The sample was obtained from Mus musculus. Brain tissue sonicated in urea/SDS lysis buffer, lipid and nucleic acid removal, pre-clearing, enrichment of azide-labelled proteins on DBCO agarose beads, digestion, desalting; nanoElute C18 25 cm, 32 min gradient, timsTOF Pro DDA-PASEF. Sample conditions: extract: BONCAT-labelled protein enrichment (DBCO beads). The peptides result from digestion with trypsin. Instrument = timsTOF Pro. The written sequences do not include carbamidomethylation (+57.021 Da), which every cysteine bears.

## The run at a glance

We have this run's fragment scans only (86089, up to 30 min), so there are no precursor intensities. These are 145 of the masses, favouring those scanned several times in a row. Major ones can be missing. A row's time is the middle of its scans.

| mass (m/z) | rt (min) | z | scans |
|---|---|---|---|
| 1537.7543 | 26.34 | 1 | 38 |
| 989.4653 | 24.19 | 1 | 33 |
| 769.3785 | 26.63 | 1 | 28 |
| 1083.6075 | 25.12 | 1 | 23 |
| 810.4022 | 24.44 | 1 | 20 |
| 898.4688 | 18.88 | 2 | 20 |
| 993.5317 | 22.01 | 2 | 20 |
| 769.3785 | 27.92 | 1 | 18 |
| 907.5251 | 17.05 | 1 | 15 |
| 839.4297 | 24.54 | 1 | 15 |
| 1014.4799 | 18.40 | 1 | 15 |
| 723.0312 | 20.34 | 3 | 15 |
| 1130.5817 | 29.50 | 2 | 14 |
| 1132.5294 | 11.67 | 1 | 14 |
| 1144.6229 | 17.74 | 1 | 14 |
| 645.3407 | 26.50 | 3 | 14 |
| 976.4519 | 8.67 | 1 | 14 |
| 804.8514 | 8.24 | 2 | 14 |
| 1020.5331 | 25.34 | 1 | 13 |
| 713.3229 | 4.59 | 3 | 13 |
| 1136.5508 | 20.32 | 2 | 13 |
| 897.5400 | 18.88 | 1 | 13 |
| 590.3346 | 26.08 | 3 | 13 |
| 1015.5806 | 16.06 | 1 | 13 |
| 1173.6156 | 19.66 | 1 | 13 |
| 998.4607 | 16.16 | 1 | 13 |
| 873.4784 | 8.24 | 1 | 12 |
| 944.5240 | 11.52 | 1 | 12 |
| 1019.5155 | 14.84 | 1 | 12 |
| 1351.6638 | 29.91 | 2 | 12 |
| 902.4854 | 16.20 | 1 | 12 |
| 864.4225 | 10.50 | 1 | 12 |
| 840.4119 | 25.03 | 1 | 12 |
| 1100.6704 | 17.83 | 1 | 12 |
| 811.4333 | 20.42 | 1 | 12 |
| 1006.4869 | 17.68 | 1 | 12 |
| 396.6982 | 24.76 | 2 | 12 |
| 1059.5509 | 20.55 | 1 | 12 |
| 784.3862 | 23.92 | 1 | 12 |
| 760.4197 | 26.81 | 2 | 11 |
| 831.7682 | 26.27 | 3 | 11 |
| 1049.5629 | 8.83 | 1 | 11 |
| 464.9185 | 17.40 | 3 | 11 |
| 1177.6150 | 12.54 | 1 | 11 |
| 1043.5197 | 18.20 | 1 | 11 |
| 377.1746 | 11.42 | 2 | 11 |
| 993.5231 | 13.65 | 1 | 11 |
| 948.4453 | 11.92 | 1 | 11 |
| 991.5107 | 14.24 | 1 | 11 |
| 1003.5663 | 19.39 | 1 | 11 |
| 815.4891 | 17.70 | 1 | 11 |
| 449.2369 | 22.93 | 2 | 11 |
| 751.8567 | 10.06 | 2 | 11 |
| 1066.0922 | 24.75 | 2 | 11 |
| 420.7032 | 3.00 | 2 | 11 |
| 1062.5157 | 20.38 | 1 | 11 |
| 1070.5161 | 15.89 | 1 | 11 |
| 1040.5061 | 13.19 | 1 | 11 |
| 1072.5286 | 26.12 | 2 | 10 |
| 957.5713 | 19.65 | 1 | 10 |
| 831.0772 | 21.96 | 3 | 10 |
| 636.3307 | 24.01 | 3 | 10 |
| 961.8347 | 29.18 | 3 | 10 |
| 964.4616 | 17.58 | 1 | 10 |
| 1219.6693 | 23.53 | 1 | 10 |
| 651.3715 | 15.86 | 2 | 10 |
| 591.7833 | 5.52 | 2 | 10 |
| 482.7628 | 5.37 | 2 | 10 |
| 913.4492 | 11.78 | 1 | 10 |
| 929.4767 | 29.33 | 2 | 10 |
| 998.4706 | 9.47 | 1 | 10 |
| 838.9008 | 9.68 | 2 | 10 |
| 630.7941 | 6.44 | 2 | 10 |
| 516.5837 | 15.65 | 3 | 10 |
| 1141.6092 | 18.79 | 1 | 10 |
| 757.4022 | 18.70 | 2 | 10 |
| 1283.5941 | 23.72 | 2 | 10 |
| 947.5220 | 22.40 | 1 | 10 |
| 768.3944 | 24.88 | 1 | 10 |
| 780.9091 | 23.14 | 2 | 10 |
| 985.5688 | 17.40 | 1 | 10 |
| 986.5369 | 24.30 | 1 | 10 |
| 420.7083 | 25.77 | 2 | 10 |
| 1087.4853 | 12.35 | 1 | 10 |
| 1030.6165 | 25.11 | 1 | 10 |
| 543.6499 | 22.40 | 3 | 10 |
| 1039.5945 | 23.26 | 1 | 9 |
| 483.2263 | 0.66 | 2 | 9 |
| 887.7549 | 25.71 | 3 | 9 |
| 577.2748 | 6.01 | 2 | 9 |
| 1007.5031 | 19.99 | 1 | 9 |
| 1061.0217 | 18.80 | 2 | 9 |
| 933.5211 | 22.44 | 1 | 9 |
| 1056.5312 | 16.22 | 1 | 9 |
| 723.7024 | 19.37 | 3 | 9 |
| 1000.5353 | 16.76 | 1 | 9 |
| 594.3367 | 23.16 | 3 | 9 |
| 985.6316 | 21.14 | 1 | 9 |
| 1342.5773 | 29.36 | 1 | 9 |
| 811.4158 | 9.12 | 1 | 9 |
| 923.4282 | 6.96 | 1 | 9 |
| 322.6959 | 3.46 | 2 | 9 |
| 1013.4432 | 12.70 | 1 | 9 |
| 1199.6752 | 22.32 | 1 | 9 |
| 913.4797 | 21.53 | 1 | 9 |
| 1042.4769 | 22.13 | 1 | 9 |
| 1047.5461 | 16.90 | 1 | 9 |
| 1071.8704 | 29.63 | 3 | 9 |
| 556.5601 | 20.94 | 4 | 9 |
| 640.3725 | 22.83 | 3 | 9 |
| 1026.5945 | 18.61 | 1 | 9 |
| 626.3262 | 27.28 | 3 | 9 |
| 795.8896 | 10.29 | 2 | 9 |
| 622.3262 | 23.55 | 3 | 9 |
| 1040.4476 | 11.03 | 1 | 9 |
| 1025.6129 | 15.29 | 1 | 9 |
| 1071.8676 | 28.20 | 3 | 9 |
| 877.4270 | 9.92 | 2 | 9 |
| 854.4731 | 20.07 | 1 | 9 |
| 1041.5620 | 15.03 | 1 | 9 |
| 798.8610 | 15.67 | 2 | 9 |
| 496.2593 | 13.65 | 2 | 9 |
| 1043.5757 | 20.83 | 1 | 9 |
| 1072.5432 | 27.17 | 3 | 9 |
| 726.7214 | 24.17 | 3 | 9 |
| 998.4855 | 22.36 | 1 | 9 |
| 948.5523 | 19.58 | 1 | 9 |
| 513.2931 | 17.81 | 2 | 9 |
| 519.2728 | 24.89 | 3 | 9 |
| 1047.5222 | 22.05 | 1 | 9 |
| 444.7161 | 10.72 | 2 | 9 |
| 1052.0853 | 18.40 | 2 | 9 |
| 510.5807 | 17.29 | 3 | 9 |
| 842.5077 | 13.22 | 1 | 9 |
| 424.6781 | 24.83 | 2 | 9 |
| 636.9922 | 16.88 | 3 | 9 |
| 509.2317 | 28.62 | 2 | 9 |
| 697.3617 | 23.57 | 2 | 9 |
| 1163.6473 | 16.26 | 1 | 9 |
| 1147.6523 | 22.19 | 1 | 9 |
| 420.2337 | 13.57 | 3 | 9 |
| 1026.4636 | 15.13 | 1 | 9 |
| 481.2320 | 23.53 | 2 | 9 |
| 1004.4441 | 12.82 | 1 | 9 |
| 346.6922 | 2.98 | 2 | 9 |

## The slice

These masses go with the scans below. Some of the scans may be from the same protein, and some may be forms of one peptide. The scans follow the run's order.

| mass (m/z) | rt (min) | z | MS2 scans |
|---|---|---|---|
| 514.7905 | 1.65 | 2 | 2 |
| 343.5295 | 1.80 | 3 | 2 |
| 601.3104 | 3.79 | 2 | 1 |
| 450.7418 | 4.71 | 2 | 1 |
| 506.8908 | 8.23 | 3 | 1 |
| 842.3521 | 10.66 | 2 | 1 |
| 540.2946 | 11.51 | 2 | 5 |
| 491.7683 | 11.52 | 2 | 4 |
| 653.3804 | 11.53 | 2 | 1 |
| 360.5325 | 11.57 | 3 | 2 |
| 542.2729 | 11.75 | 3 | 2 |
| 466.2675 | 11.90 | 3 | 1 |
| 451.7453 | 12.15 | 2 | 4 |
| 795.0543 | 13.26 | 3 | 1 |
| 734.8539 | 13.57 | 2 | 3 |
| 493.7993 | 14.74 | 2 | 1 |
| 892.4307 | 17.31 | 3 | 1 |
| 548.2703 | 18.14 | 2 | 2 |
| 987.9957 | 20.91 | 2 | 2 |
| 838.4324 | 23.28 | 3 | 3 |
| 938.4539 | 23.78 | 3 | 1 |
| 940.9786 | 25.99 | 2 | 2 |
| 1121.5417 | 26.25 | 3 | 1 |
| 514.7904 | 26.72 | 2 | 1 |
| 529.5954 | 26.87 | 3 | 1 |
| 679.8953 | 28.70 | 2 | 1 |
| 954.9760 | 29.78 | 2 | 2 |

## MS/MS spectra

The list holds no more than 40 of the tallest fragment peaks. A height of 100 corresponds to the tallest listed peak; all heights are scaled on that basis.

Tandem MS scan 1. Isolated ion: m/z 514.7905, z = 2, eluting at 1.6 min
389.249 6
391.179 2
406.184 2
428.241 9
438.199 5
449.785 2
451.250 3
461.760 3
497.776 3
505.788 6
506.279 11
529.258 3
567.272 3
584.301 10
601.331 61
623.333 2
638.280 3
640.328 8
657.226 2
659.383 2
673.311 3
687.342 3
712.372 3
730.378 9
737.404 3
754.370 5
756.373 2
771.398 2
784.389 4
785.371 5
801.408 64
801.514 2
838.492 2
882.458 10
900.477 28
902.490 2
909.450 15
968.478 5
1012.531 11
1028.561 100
Ions assigned: y3 (389.25) | precursor-H2O++ (505.79) | precursor-NH3++ (506.28) | y5-NH3 (584.30) | y5 (601.33) | b6 (640.33) | y6 (730.38) | b7 (754.37) | y7-NH3 (784.39) | y7 (801.41) | b8 (882.46) | y8 (900.48)
Peptide call: KVAEPDNKK
How sure: firm, 99%
Not ruled out: none
From: DNA topoisomerase 1 (Top1, Q04750)

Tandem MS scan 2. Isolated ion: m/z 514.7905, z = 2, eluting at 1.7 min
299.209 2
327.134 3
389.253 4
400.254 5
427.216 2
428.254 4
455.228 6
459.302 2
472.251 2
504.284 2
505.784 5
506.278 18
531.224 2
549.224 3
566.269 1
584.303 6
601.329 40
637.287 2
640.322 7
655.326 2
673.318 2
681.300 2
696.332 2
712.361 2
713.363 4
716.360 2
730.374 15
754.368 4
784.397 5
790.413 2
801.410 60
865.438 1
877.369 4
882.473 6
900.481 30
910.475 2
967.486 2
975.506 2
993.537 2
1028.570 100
The same precursor as scan 1 and at about the same time. Recurring here: scan 1's b6, b7, b8, y3, y5, y6, y7 and y8.
Ions assigned: b3 (299.21) | y3 (389.25) | a4 (400.25) | b4 (428.25) | PDNK internal (455.23) | y4 (504.28) | precursor-H2O++ (505.78) | precursor-NH3++ (506.28) | y5-NH3 (584.30) | y5 (601.33) | b6 (640.32) | y6-H2O (712.36) | y6 (730.37) | b7 (754.37) | y7-NH3 (784.40) | y7 (801.41) | b8-NH3 (865.44) | b8 (882.47) | y8 (900.48) | precursor (1028.57)
Peptide call: KVAEPDNKK
How sure: firm, 99%
Not ruled out: none
From: DNA topoisomerase 1 (Top1, Q04750)

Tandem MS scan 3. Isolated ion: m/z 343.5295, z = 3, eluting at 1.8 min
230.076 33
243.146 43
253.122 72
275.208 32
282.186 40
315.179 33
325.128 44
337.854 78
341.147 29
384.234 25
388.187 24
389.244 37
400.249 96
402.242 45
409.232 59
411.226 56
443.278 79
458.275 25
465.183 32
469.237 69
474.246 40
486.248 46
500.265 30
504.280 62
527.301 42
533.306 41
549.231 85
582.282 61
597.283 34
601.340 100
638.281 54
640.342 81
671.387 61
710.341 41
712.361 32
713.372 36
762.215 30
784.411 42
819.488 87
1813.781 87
Same neutral mass as scan 1, in a different charge state and at about the same time. The peaks in common include scan 1's b6, y3 and y5.
Ions assigned: y2 (275.21) | b3-NH3 (282.19) | precursor-NH3+++ (337.85) | y3 (389.24) | b4-NH3 (411.23) | y4 (504.28) | y5 (601.34) | b6 (640.34) | y6-H2O (712.36)
Peptide call: KVAEPDNKK
How sure: good, 95%
Not ruled out: none
From: DNA topoisomerase 1 (Top1, Q04750)

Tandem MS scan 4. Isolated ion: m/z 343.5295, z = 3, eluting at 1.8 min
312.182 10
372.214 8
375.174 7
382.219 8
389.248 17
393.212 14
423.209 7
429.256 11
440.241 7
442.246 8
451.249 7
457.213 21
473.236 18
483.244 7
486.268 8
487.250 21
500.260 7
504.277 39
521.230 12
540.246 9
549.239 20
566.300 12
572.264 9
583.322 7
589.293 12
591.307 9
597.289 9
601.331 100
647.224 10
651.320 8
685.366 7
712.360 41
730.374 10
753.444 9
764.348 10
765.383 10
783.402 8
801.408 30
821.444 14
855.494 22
The same precursor as scan 3 and at about the same time. The peaks in common include scan 3's y3, y4 and y5.
Ions assigned: y3 (389.25) | y4-H2O (486.27) | y4-NH3 (487.25) | y4 (504.28) | y5-H2O (583.32) | y5 (601.33) | y6-H2O (712.36) | y6 (730.37) | y7-H2O (783.40) | y7 (801.41)
Peptide call: KVAEPDNKK
How sure: firm, 99%
Not ruled out: none
From: DNA topoisomerase 1 (Top1, Q04750)

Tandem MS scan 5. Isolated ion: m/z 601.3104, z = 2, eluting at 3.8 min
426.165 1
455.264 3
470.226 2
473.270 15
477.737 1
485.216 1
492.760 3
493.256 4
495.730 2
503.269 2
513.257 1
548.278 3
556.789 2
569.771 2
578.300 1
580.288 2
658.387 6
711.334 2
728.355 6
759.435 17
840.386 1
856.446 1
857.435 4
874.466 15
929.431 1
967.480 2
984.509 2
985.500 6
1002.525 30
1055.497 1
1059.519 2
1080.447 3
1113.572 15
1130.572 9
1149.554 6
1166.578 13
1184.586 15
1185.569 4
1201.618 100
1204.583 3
Ions assigned: b4-NH3 (426.17) | y4-H2O (455.26) | y4 (473.27) | y9-H2O++ (492.76) | y9-NH3++ (493.26) | y10-H2O++ (556.79) | y6 (658.39) | b7-H2O (711.33) | y7 (759.44) | y8-H2O (856.45) | y8-NH3 (857.44) | y8 (874.47) | y9-H2O (984.51) | y9-NH3 (985.50) | y9 (1002.53) | b10 (1055.50) | y10-NH3 (1113.57) | y10 (1130.57) | precursor (1201.62)
Peptide call: AQQDTGKPTQK
How sure: firm, 99%
Not ruled out: none
From: ESF1 homolog (Esf1, Q3V1V3)

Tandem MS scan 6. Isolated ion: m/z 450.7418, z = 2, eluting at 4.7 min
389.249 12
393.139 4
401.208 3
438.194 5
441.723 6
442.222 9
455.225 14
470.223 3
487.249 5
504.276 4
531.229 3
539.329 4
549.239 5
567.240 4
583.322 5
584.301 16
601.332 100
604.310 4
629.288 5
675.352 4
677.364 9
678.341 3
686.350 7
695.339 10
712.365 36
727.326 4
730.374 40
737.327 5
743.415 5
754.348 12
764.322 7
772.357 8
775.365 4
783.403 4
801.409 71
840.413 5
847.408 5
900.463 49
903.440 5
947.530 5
Relative to scan 1, this peptide measures about 128.10 Da lighter. The peaks in common include scan 1's y3, y5, y6 and y7.
Ions assigned: y3 (389.25) | y7++ (401.21) | precursor-NH3++ (442.22) | PDNK internal (455.23) | y4-NH3 (487.25) | y4 (504.28) | y5-H2O (583.32) | y5-NH3 (584.30) | y5 (601.33) | y6-H2O (712.37) | y6 (730.37) | y7-H2O (783.40) | y7 (801.41)
Peptide call: VAEPDNKK
How sure: firm, 99%
Not ruled out: none
From: DNA topoisomerase 1 (Top1, Q04750)

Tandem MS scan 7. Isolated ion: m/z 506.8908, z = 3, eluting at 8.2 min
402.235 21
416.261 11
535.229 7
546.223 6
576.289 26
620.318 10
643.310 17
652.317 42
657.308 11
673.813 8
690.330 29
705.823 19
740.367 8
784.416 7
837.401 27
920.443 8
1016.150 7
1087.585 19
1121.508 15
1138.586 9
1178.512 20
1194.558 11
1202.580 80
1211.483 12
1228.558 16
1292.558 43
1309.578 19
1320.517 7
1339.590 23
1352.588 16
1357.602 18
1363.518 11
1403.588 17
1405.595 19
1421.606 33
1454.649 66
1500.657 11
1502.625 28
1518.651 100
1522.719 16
Ions assigned: y3 (416.26) | b5 (535.23) | y4 (576.29) | y5 (690.33) | y6 (837.40) | y7-CH4SO (920.44) | y8 (1121.51) | y9 (1178.51) | y10-CH4SO (1228.56) | y10 (1292.56) | y11-CH4SO (1357.60) | y11-H2O (1403.59) | y11 (1421.61) | precursor (1518.65)
Peptide call: PENGHM(+15.99)FNCIQR
How sure: firm, 99%
Not ruled out: none
From: Glutathione S-transferase 3, mitochondrial (Mgst3, Q9CPU4)

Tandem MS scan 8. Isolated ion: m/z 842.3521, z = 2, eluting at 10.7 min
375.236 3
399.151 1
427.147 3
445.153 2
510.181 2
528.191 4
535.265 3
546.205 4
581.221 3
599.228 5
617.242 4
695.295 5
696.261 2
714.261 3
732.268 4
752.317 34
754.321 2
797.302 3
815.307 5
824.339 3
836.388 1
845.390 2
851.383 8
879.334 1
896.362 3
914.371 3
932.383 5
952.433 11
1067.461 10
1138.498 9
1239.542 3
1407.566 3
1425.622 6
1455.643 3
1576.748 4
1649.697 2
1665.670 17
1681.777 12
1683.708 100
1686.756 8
Ions assigned: y3 (375.24) | b4-H2O (427.15) | b4 (445.15) | b5-H2O (528.19) | y4 (535.27) | b5 (546.21) | b6-H2O (599.23) | b6 (617.24) | y5 (695.30) | b7-H2O (714.26) | b7 (732.27) | y6 (752.32) | b8-H2O (815.31) | y7 (851.38) | b9-H2O (914.37) | b9 (932.38) | y8 (952.43) | y9 (1067.46) | y10 (1138.50) | y11 (1239.54)
Peptide call: EEGETADTVGCCSLR
How sure: firm, 99%
Not ruled out: none
From: DNA topoisomerase 1 (Top1, Q04750) (or a close relative)

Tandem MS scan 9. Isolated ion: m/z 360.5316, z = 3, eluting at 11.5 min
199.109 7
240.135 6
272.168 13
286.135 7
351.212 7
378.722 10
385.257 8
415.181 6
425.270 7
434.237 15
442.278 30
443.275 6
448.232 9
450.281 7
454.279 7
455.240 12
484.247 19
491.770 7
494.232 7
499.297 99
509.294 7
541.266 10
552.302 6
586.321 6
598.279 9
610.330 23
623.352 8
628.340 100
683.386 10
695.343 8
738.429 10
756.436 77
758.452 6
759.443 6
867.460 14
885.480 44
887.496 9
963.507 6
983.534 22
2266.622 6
Ions assigned: y2 (272.17) | y7++ (378.72) | y3 (385.26) | b4-H2O (434.24) | y4 (442.28) | y9++ (491.77) | y5 (499.30) | PEKEG internal (541.27) | y6-H2O (610.33) | y6 (628.34) | b7 (695.34) | y7-H2O (738.43) | y7 (756.44) | y8-H2O (867.46) | y8 (885.48)
Peptide call: PPEKEGGLPR
How sure: firm, 99%
Not ruled out: none
From: Plasma membrane calcium-transporting ATPase 1 (Atp2b1, G5E829) (or a close relative)

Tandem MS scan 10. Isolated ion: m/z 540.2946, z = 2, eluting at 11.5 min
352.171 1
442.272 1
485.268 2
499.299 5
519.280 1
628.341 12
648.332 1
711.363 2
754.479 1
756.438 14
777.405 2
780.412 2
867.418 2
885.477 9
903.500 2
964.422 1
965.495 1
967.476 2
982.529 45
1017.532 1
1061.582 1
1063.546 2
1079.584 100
Same neutral mass as scan 9, at another charge and at about the same time. Shared peaks include scan 9's y4, y5, y6, y7 and y8.
Ions assigned: y4 (442.27) | y5 (499.30) | y6 (628.34) | y7 (756.44) | y8 (885.48) | y9-NH3 (965.50) | y9 (982.53) | precursor (1079.58)
Peptide call: PPEKEGGLPR
How sure: firm, 99%
Not ruled out: none
From: Plasma membrane calcium-transporting ATPase 1 (Atp2b1, G5E829) (or a close relative)

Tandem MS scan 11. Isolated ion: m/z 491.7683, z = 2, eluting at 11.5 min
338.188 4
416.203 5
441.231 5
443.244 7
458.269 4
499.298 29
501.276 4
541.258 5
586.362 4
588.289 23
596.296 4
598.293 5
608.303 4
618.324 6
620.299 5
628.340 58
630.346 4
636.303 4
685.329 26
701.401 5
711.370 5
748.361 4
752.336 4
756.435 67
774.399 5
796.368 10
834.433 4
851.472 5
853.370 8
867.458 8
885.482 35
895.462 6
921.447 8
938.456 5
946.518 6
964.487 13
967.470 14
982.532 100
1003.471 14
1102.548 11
Compared with scan 9, this peptide measures about 97.05 Da lighter. The peaks in common include that scan's y5, y6, y7 and y8. Shifted by that mass, divided by the ion's charge: that scan's b7 to 598.29 (b6 here), y9++ to 443.24 (y8++ here).
Ions assigned: y8++ (443.24) | y5 (499.30) | b5 (541.26) | b6 (598.29) | y6 (628.34) | b7 (711.37) | y7 (756.44) | y8-H2O (867.46) | y8 (885.48) | precursor (982.53)
Peptide call: PEKEGGLPR
How sure: firm, 99%
Not ruled out: none
From: Plasma membrane calcium-transporting ATPase 1 (Atp2b1, G5E829) (or a close relative)

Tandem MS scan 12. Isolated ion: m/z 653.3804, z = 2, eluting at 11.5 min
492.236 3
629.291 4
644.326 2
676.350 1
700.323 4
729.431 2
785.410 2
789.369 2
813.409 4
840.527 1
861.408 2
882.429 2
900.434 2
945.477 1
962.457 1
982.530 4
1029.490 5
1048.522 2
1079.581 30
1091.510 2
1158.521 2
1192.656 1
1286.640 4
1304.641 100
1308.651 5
Ions assigned: y9 (982.53) | y10 (1079.58) | y11 (1192.66)
Peptide call: ILPPEKEGGLPR
How sure: good, 90%
Not ruled out: none
From: Plasma membrane calcium-transporting ATPase 1 (Atp2b1, G5E829)

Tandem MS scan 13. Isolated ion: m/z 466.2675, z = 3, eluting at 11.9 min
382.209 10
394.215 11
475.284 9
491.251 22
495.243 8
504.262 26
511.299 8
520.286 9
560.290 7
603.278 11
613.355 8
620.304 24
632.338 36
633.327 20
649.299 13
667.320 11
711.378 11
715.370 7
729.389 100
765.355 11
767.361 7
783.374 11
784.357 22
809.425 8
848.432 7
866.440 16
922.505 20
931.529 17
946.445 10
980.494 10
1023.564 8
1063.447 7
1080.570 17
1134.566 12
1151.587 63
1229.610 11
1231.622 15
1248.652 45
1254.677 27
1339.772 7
Ions assigned: y4 (475.28) | b5 (511.30) | b12-H2O++ (560.29) | b9 (809.43) | b10 (922.51) | b11 (1023.56) | y13 (1339.77)
Peptide call: GLT(-18.01)TRPGSGLTNIK
How sure: speculative, 15%
Not ruled out: GLTT(-18.01)RPGSGLTNIK (speculative, 15%)
From: Amyloid-beta precursor protein (App, P12023), if the peptide is right

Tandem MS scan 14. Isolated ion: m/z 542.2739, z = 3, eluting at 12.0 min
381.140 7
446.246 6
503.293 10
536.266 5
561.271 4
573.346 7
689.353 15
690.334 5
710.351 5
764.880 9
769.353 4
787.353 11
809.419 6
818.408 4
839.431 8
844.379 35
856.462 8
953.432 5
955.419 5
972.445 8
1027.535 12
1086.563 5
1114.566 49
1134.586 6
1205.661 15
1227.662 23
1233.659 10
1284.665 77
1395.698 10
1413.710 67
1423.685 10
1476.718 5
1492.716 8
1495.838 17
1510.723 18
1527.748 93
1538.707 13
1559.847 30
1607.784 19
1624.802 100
Ions assigned: b4-NH3 (381.14) | precursor-H2O+++ (536.27) | y4 (573.35) | b8 (769.35) | y7-NH3 (839.43) | y7 (856.46) | y9 (1027.54) | y10 (1114.57) | y11 (1227.66) | y12 (1284.67) | y13-H2O (1395.70) | y13 (1413.71) | y14-NH3 (1510.72) | y14 (1527.75) | precursor (1624.80)
Peptide call: PNEGLSGNPADLERR
How sure: firm, 99%
Not ruled out: none
From: Plasma membrane calcium-transporting ATPase 1 (Atp2b1, G5E829)

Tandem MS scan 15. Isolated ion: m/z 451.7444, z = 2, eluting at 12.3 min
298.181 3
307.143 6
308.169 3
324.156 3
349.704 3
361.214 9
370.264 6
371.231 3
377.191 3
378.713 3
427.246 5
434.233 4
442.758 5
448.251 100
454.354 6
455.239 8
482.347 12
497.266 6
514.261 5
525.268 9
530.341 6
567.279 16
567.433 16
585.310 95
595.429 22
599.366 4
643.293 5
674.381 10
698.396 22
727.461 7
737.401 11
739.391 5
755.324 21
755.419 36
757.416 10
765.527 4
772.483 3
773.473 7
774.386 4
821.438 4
Ions assigned: GLH internal (308.17) | y6++ (349.70) | y3 (361.21) | a4 (427.25) | y4 (448.25) | b4 (455.24) | y5 (585.31) | y6 (698.40) | y7-H2O (737.40) | y7 (755.42)
Peptide call: FGLHSVSR
How sure: firm, 99%
Not ruled out: none
From: Dihydropyrimidinase-related protein 1 (Crmp1, P97427)

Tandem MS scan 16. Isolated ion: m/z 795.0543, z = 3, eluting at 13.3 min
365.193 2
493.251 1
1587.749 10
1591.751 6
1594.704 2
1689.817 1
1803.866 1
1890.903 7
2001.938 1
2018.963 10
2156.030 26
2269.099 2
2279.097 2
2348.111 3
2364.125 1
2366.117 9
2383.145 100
Ions assigned: b3 (365.19) | b4 (493.25) | y15 (1689.82) | y16 (1803.87) | y17 (1890.90) | y18-NH3 (2001.94) | y18 (2018.96) | y19 (2156.03) | y20 (2269.10) | precursor (2383.15)
Peptide call: NLHQSNFSLSGAQIDDNNPRR
How sure: good, 90%
Not ruled out: none
From: Dihydropyrimidinase-related protein 1 (Crmp1, P97427)

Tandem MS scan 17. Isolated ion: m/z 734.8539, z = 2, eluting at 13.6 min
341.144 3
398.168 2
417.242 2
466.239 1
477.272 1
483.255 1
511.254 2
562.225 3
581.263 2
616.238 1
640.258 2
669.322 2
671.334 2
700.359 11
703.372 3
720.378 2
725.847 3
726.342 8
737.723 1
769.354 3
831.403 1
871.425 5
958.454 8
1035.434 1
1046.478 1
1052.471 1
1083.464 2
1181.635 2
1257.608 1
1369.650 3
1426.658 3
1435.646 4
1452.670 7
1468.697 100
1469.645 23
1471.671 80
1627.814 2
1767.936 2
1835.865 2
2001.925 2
Against scan 14, the neutral mass is about 156.11 Da lighter. Shared peaks include scan 14's b8. Moved by the same mass: scan 14's y4 to 417.24 (y3 here), y7 to 700.36 (y6 here), y9 to 871.43 (y8 here), y10 to 958.45 (y9 here), y13 to 1257.61 (y12 here).
Ions assigned: b3 (341.14) | b4 (398.17) | y3 (417.24) | a5 (483.26) | b5 (511.25) | b6-NH3 (581.26) | y6 (700.36) | precursor-H2O++ (725.85) | precursor-NH3++ (726.34) | b8 (769.35) | y8 (871.43) | y9 (958.45) | b11-NH3 (1035.43) | b11 (1052.47) | y12 (1257.61) | precursor (1468.70)
Peptide call: PNEGLSGNPADLER
How sure: firm, 99%
Not ruled out: none
From: Plasma membrane calcium-transporting ATPase 1 (Atp2b1, G5E829)

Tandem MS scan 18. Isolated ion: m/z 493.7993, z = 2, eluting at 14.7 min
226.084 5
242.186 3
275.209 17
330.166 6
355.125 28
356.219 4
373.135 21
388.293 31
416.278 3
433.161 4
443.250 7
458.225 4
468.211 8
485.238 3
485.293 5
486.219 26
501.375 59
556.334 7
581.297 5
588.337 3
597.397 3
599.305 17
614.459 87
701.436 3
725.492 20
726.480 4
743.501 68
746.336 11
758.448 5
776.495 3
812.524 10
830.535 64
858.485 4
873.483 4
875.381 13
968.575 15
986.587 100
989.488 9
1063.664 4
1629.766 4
Ions assigned: b3-H2O (226.08) | LK internal (242.19) | y2 (275.21) | SEI internal (330.17) | b4-H2O (355.13) | EII internal (356.22) | b4 (373.14) | y3 (388.29) | SEII internal (443.25) | a5 (458.23) | b5-H2O (468.21) | b5 (486.22) | y4 (501.38) | b6-H2O (581.30) | b6 (599.31) | y5 (614.46) | y6-H2O (725.49) | y6-NH3 (726.48) | y6 (743.50) | y7-H2O (812.52) | y7 (830.54) | precursor (986.59)
Peptide call: (+27.99)-GASEIILKK
How sure: tentative, 45%
Not ruled out: (+27.99)-GASEILLKK (tentative, 45%)
From: Plasma membrane calcium-transporting ATPase 1 (Atp2b1, G5E829)

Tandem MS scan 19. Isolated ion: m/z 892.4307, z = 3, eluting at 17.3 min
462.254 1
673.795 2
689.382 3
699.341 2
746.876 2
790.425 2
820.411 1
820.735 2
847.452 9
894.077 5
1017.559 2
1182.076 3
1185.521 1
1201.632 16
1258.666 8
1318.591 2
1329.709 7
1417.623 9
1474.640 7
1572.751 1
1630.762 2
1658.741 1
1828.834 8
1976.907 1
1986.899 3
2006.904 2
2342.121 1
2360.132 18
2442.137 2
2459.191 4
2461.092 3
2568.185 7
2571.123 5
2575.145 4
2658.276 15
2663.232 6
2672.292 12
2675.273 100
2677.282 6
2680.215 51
Ions assigned: y4 (462.25) | b11++ (673.80) | y7 (689.38) | y16++ (746.88) | y8 (790.43) | y9 (847.45) | y11 (1017.56) | y13 (1201.63) | y14 (1258.67) | y15 (1329.71) | b12 (1417.62) | b13 (1474.64) | b15 (1658.74) | b17 (1828.83) | b19 (1986.90) | y23-H2O (2342.12) | y23 (2360.13) | b24 (2442.14) | y24 (2459.19) | precursor (2675.27)
Peptide call: SEVPERPNNCYAGPSGLGTGGLDISK
How sure: good, 90%
Not ruled out: none
From: Proline-rich transmembrane protein 3 (Prrt3, Q6PE13)

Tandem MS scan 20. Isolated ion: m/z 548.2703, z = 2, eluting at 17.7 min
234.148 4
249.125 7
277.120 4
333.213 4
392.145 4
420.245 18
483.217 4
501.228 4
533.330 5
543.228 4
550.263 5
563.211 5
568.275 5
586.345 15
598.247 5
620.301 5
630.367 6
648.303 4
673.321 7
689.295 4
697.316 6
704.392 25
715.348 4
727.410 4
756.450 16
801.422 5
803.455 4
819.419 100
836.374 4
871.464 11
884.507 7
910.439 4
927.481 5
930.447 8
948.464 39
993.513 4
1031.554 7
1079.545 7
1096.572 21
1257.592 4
Ions assigned: y2 (234.15) | a2 (249.13) | b2 (277.12) | y3 (333.21) | b3 (392.15) | y4 (420.25) | y5 (533.33) | b5 (563.21) | y7 (704.39) | y8 (819.42) | y9-H2O (930.45) | y9 (948.46)
Peptide call: FEDGNISVSK
How sure: firm, 99%
Not ruled out: none
From: Dihydropyrimidinase-related protein 1 (Crmp1, P97427)

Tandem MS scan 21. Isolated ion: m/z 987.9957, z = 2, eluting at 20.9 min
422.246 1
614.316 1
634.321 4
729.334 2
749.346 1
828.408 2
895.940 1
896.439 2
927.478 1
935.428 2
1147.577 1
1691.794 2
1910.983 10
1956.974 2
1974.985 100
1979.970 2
Ions assigned: y3 (422.25) | b7 (614.32) | y5 (634.32) | b8 (729.33) | y6 (749.35) | b9 (828.41) | y16++ (895.94) | y16++ 13C (896.44) | b10 (927.48) | y7 (935.43) | y9 (1147.58) | y15 (1691.79) | precursor (1974.99)
Peptide call: IAVGSDADVVIWDPDKM(+15.99)K
How sure: good, 90%
Not ruled out: none
From: Dihydropyrimidinase-related protein 1 (Crmp1, P97427)

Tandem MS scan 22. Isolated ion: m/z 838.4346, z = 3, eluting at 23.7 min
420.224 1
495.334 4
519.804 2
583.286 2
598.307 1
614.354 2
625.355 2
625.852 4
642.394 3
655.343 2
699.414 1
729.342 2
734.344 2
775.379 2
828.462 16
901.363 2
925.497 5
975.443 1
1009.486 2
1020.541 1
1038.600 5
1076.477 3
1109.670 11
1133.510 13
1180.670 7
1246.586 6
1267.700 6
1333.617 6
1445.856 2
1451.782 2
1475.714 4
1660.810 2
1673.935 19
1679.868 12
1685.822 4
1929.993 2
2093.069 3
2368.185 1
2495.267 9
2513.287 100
Ions assigned: y3 (420.22) | b5 (495.33) | b10++ (519.80) | y4 (583.29) | b13-H2O++ (625.36) | b13-NH3++ (625.85) | b6 (642.39) | b7 (699.41) | y14-H2O++ (729.34) | b8 (828.46) | b9 (925.50) | y8 (975.44) | b10 (1038.60) | y9 (1076.48) | y10 (1133.51) | b12 (1180.67) | y11 (1246.59) | b13 (1267.70) | y12 (1333.62) | y14 (1475.71) | y16 (1685.82) | y23-NH3 (2368.19) | precursor (2513.29)
Peptide call: KGPLVFGEPIAASLGTD(-18.01)GTHYWSK
How sure: tentative, 40%
Not ruled out: KGPLVFGEPIAASLGTDGT(-18.01)HYWSK (speculative, 35%); KGPLVFGEPIAASLGT(-18.01)DGTHYWSK (speculative, 10%)
From: Dihydropyrimidinase-related protein 1 (Crmp1, P97427)

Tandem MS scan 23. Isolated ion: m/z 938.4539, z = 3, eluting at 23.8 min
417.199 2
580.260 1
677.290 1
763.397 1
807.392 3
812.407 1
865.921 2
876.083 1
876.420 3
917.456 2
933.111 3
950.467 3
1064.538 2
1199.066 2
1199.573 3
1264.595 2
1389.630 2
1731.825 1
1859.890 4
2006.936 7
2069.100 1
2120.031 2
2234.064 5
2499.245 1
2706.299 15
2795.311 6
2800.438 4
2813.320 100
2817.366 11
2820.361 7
Ions assigned: b4 (417.20) | b5 (580.26) | b7 (807.39) | y16++ (865.92) | y21++ (1199.07) | y21++ 13C (1199.57) | y17 (1859.89) | y18 (2006.94) | y19 (2120.03) | y20 (2234.06) | precursor (2813.32)
Peptide call: STVEYNIFEGM(+15.99)ECH(+15.99)GSPLVVISQGK
How sure: speculative, 20%
Not ruled out: STVEYNIFEGM(+15.99)ECHGSP(+15.99)LVVISQGK (speculative, 15%)
From: Dihydropyrimidinase-related protein 1 (Crmp1, P97427), if the peptide is right

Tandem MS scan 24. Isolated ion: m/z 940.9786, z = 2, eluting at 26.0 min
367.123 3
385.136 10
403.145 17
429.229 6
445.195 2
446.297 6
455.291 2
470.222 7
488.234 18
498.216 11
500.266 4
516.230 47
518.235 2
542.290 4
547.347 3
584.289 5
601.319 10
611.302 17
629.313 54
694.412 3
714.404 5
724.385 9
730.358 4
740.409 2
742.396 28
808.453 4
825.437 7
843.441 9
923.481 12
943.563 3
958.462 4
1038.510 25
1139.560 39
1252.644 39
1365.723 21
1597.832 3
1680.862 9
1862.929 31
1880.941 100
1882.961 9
Ions assigned: b4-H2O (385.14) | b4 (403.15) | LTDD internal (445.20) | y4 (446.30) | a5 (488.23) | b5-H2O (498.22) | b5 (516.23) | y5 (547.35) | a6 (601.32) | b6-H2O (611.30) | b6 (629.31) | y6 (694.41) | a7 (714.40) | b7-H2O (724.39) | b7 (742.40) | y7 (808.45) | b8-H2O (825.44) | b8 (843.44) | y8 (923.48) | b9 (958.46) | y9 (1038.51) | y10 (1139.56) | y11 (1252.64) | y12 (1365.72) | y15 (1680.86) | precursor (1880.94)
Peptide call: EASDIILTDDNFTSIVK
How sure: firm, 99%
Not ruled out: none
From: Plasma membrane calcium-transporting ATPase 1 (Atp2b1, G5E829) (or a close relative)

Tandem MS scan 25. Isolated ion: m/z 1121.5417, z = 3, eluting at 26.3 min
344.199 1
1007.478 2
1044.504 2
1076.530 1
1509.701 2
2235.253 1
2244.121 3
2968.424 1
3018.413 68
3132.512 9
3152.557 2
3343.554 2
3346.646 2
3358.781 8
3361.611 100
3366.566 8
Ions assigned: b3 (344.20) | y29+++ (1044.50) | y28++ (1509.70) | y28 (3018.41) | precursor (3361.61)
Peptide call: MVIPGGIDVNTYLQKPSQGM(+15.99)TSADDFFQGTK with an M+1 precursor
How sure: tentative, 60%
Not ruled out: none
From: Dihydropyrimidinase-related protein 1 (Crmp1, P97427), if the peptide is right

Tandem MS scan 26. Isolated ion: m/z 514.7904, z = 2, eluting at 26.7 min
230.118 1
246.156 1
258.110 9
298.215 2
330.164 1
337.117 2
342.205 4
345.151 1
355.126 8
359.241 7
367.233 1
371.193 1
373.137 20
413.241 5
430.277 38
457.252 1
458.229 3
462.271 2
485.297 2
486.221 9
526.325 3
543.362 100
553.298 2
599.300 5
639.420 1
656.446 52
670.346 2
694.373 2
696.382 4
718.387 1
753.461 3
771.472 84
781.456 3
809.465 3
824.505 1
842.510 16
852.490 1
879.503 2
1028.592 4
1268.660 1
Ions assigned: y2 (246.16) | b3 (258.11) | IIA internal (298.22) | DII internal (342.21) | b4-H2O (355.13) | y3 (359.24) | AADI internal (371.19) | b4 (373.14) | y8-NH3++ (413.24) | y4 (430.28) | b5 (486.22) | y5 (543.36) | b6 (599.30) | y6-NH3 (639.42) | y6 (656.45) | b7 (670.35) | y7-H2O (753.46) | y7 (771.47) | y8-H2O (824.51) | y8 (842.51)
Peptide call: (+27.99)-SAADIIALAR
How sure: good, 85%
Not ruled out: none
From: Dihydropyrimidinase-related protein 1 (Crmp1, P97427)

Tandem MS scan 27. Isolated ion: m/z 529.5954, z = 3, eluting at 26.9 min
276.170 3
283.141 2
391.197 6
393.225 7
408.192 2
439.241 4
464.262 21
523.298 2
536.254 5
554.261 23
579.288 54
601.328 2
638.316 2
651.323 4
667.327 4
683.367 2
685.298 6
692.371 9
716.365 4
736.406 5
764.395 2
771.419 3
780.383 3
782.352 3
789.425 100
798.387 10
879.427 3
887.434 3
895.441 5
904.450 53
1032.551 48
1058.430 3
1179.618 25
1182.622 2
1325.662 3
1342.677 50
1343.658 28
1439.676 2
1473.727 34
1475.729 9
Ions assigned: no ion series assigned
Peptide call: unknown
Seems to contain ions of: LMYFKDPLDAFAR/3 at m/z 529.60, with y3 (393.23) | b3 (408.19) | y4 (464.26) | y5 (579.29) | y6 (692.37) | y7 (789.43) | b6 (798.39) | b7 (895.44) | y8 (904.45) | y9 (1032.55) | y10 (1179.62) | y11 (1342.68) | y12 (1473.73)

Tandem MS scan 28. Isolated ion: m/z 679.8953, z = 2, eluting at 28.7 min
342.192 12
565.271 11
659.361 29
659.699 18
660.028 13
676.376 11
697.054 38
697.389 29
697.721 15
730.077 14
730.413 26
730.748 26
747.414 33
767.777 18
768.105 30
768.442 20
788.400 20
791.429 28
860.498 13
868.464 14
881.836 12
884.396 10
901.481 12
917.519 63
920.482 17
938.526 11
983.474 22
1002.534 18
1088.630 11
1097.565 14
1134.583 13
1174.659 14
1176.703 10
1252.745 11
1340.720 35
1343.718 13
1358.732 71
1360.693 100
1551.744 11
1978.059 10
Ions assigned: y5 (676.38) | y6 (747.41) | y7 (860.50) | b9 (901.48) | y8 (917.52) | y11 (1174.66)
Peptide call: IASGLGLAW(+31.99)IIGR
How sure: good, 85%
Not ruled out: none
From: Glutathione S-transferase 3, mitochondrial (Mgst3, Q9CPU4)

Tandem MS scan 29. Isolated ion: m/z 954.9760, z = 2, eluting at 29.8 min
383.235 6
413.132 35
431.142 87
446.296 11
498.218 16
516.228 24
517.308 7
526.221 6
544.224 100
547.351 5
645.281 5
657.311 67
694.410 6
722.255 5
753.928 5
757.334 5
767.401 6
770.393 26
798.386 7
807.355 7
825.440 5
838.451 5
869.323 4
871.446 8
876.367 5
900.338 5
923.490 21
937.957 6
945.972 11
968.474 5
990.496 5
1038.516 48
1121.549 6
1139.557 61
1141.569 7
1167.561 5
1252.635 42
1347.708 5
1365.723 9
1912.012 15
Against scan 24, this peptide measures about 27.99 Da heavier. Recurring here: that scan's y4, y5, y6, y8, y9, y10, y11 and y12. Shifted by that mass: that scan's b4 to 431.14, b5 to 544.22, b6 to 657.31, b7 to 770.39, b8 to 871.45.
Ions assigned: b4-H2O (413.13) | b4 (431.14) | y4 (446.30) | a5 (516.23) | b5-H2O (526.22) | b5 (544.22) | y5 (547.35) | b6 (657.31) | y6 (694.41) | b7 (770.39) | b8 (871.45) | y8 (923.49) | precursor-H2O++ (945.97) | b9-H2O (968.47) | y9 (1038.52) | y10-H2O (1121.55) | y10 (1139.56) | y11 (1252.64) | y12-H2O (1347.71) | y12 (1365.72)
Peptide call: (+27.99)-EASDIILTDDNFTSIVK
How sure: good, 90%
Not ruled out: none
From: Plasma membrane calcium-transporting ATPase 1 (Atp2b1, G5E829) (or a close relative)

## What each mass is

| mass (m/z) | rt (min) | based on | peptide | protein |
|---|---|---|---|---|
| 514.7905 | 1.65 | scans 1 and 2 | KVAEPDNKK | Top1 |
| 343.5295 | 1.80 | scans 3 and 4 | KVAEPDNKK | Top1 |
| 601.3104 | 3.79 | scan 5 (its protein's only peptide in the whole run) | AQQDTGKPTQK | Esf1 (rests on one peptide) |
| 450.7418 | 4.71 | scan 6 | VAEPDNKK | Top1 |
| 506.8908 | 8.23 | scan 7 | PENGHM(+15.99)FNCIQR | Mgst3 |
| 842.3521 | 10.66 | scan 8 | EEGETADTVGCCSLR | Top1 (or a close relative) |
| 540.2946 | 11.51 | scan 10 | PPEKEGGLPR | Atp2b1 (or a close relative) |
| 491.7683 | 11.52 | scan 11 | PEKEGGLPR | Atp2b1 (or a close relative) |
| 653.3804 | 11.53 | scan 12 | ILPPEKEGGLPR | Atp2b1 |
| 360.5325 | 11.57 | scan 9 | PPEKEGGLPR | Atp2b1 (or a close relative) |
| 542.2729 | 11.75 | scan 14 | PNEGLSGNPADLERR | Atp2b1 |
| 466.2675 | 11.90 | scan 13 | GLT(-18.01)TRPGSGLTNIK (only a guess) | App, if the peptide is right |
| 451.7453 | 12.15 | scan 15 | FGLHSVSR | Crmp1 |
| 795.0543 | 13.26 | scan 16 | NLHQSNFSLSGAQIDDNNPRR | Crmp1 |
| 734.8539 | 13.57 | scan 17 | PNEGLSGNPADLER | Atp2b1 |
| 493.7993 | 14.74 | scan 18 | (+27.99)-GASEIILKK (I or L uncertain) | Atp2b1 |
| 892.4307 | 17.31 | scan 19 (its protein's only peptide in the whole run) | SEVPERPNNCYAGPSGLGTGGLDISK | Prrt3 (rests on one peptide) |
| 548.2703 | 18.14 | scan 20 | FEDGNISVSK | Crmp1 |
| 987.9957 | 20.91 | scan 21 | IAVGSDADVVIWDPDKM(+15.99)K | Crmp1 |
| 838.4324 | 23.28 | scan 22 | KGPLVFGEPIAASLGTD(-18.01)GTHYWSK (site uncertain) | Crmp1 |
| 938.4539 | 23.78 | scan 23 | STVEYNIFEGM(+15.99)ECH(+15.99)GSPLVVISQGK (only a guess) | Crmp1, if the peptide is right |
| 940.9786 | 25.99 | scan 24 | EASDIILTDDNFTSIVK | Atp2b1 (or a close relative) |
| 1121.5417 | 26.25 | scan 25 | MVIPGGIDVNTYLQKPSQGM(+15.99)TSADDFFQGTK with an M+1 precursor (uncertain) | Crmp1, if the peptide is right |
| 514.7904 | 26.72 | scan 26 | (+27.99)-SAADIIALAR | Crmp1 |
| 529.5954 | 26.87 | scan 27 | unknown | - |
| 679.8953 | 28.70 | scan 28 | IASGLGLAW(+31.99)IIGR | Mgst3 |
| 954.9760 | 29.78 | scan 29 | (+27.99)-EASDIILTDDNFTSIVK | Atp2b1 (or a close relative) |

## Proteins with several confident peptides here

- Scans 1, 2, 3, 4, 6 and 8: 3 peptides of DNA topoisomerase 1 (Top1, Q04750). These scans cover residues 186-194 and 496-510 of its 767 residues. 1 of the peptides could also come from a close relative.
- Scans 7 and 28: 2 peptides of Glutathione S-transferase 3, mitochondrial (Mgst3, Q9CPU4). These scans cover residues 48-59 and 85-97 of its 153 residues.
- Scans 9, 10, 11, 12, 14, 17, 18, 24 and 29: 7 peptides of Plasma membrane calcium-transporting ATPase 1 (Atp2b1, G5E829). These scans cover residues 67-81, 528-539, 602-610 and 824-840 of its 1220 residues. 3 of the peptides could also come from a close relative.
- Scans 15, 16, 20, 21, 22 and 26: 6 peptides of Dihydropyrimidinase-related protein 1 (Crmp1, P97427). These scans cover residues 259-268, 270-293, 401-418, 454-463, 489-496 and 533-553 of its 572 residues. Scans 23 and 25 may belong here too.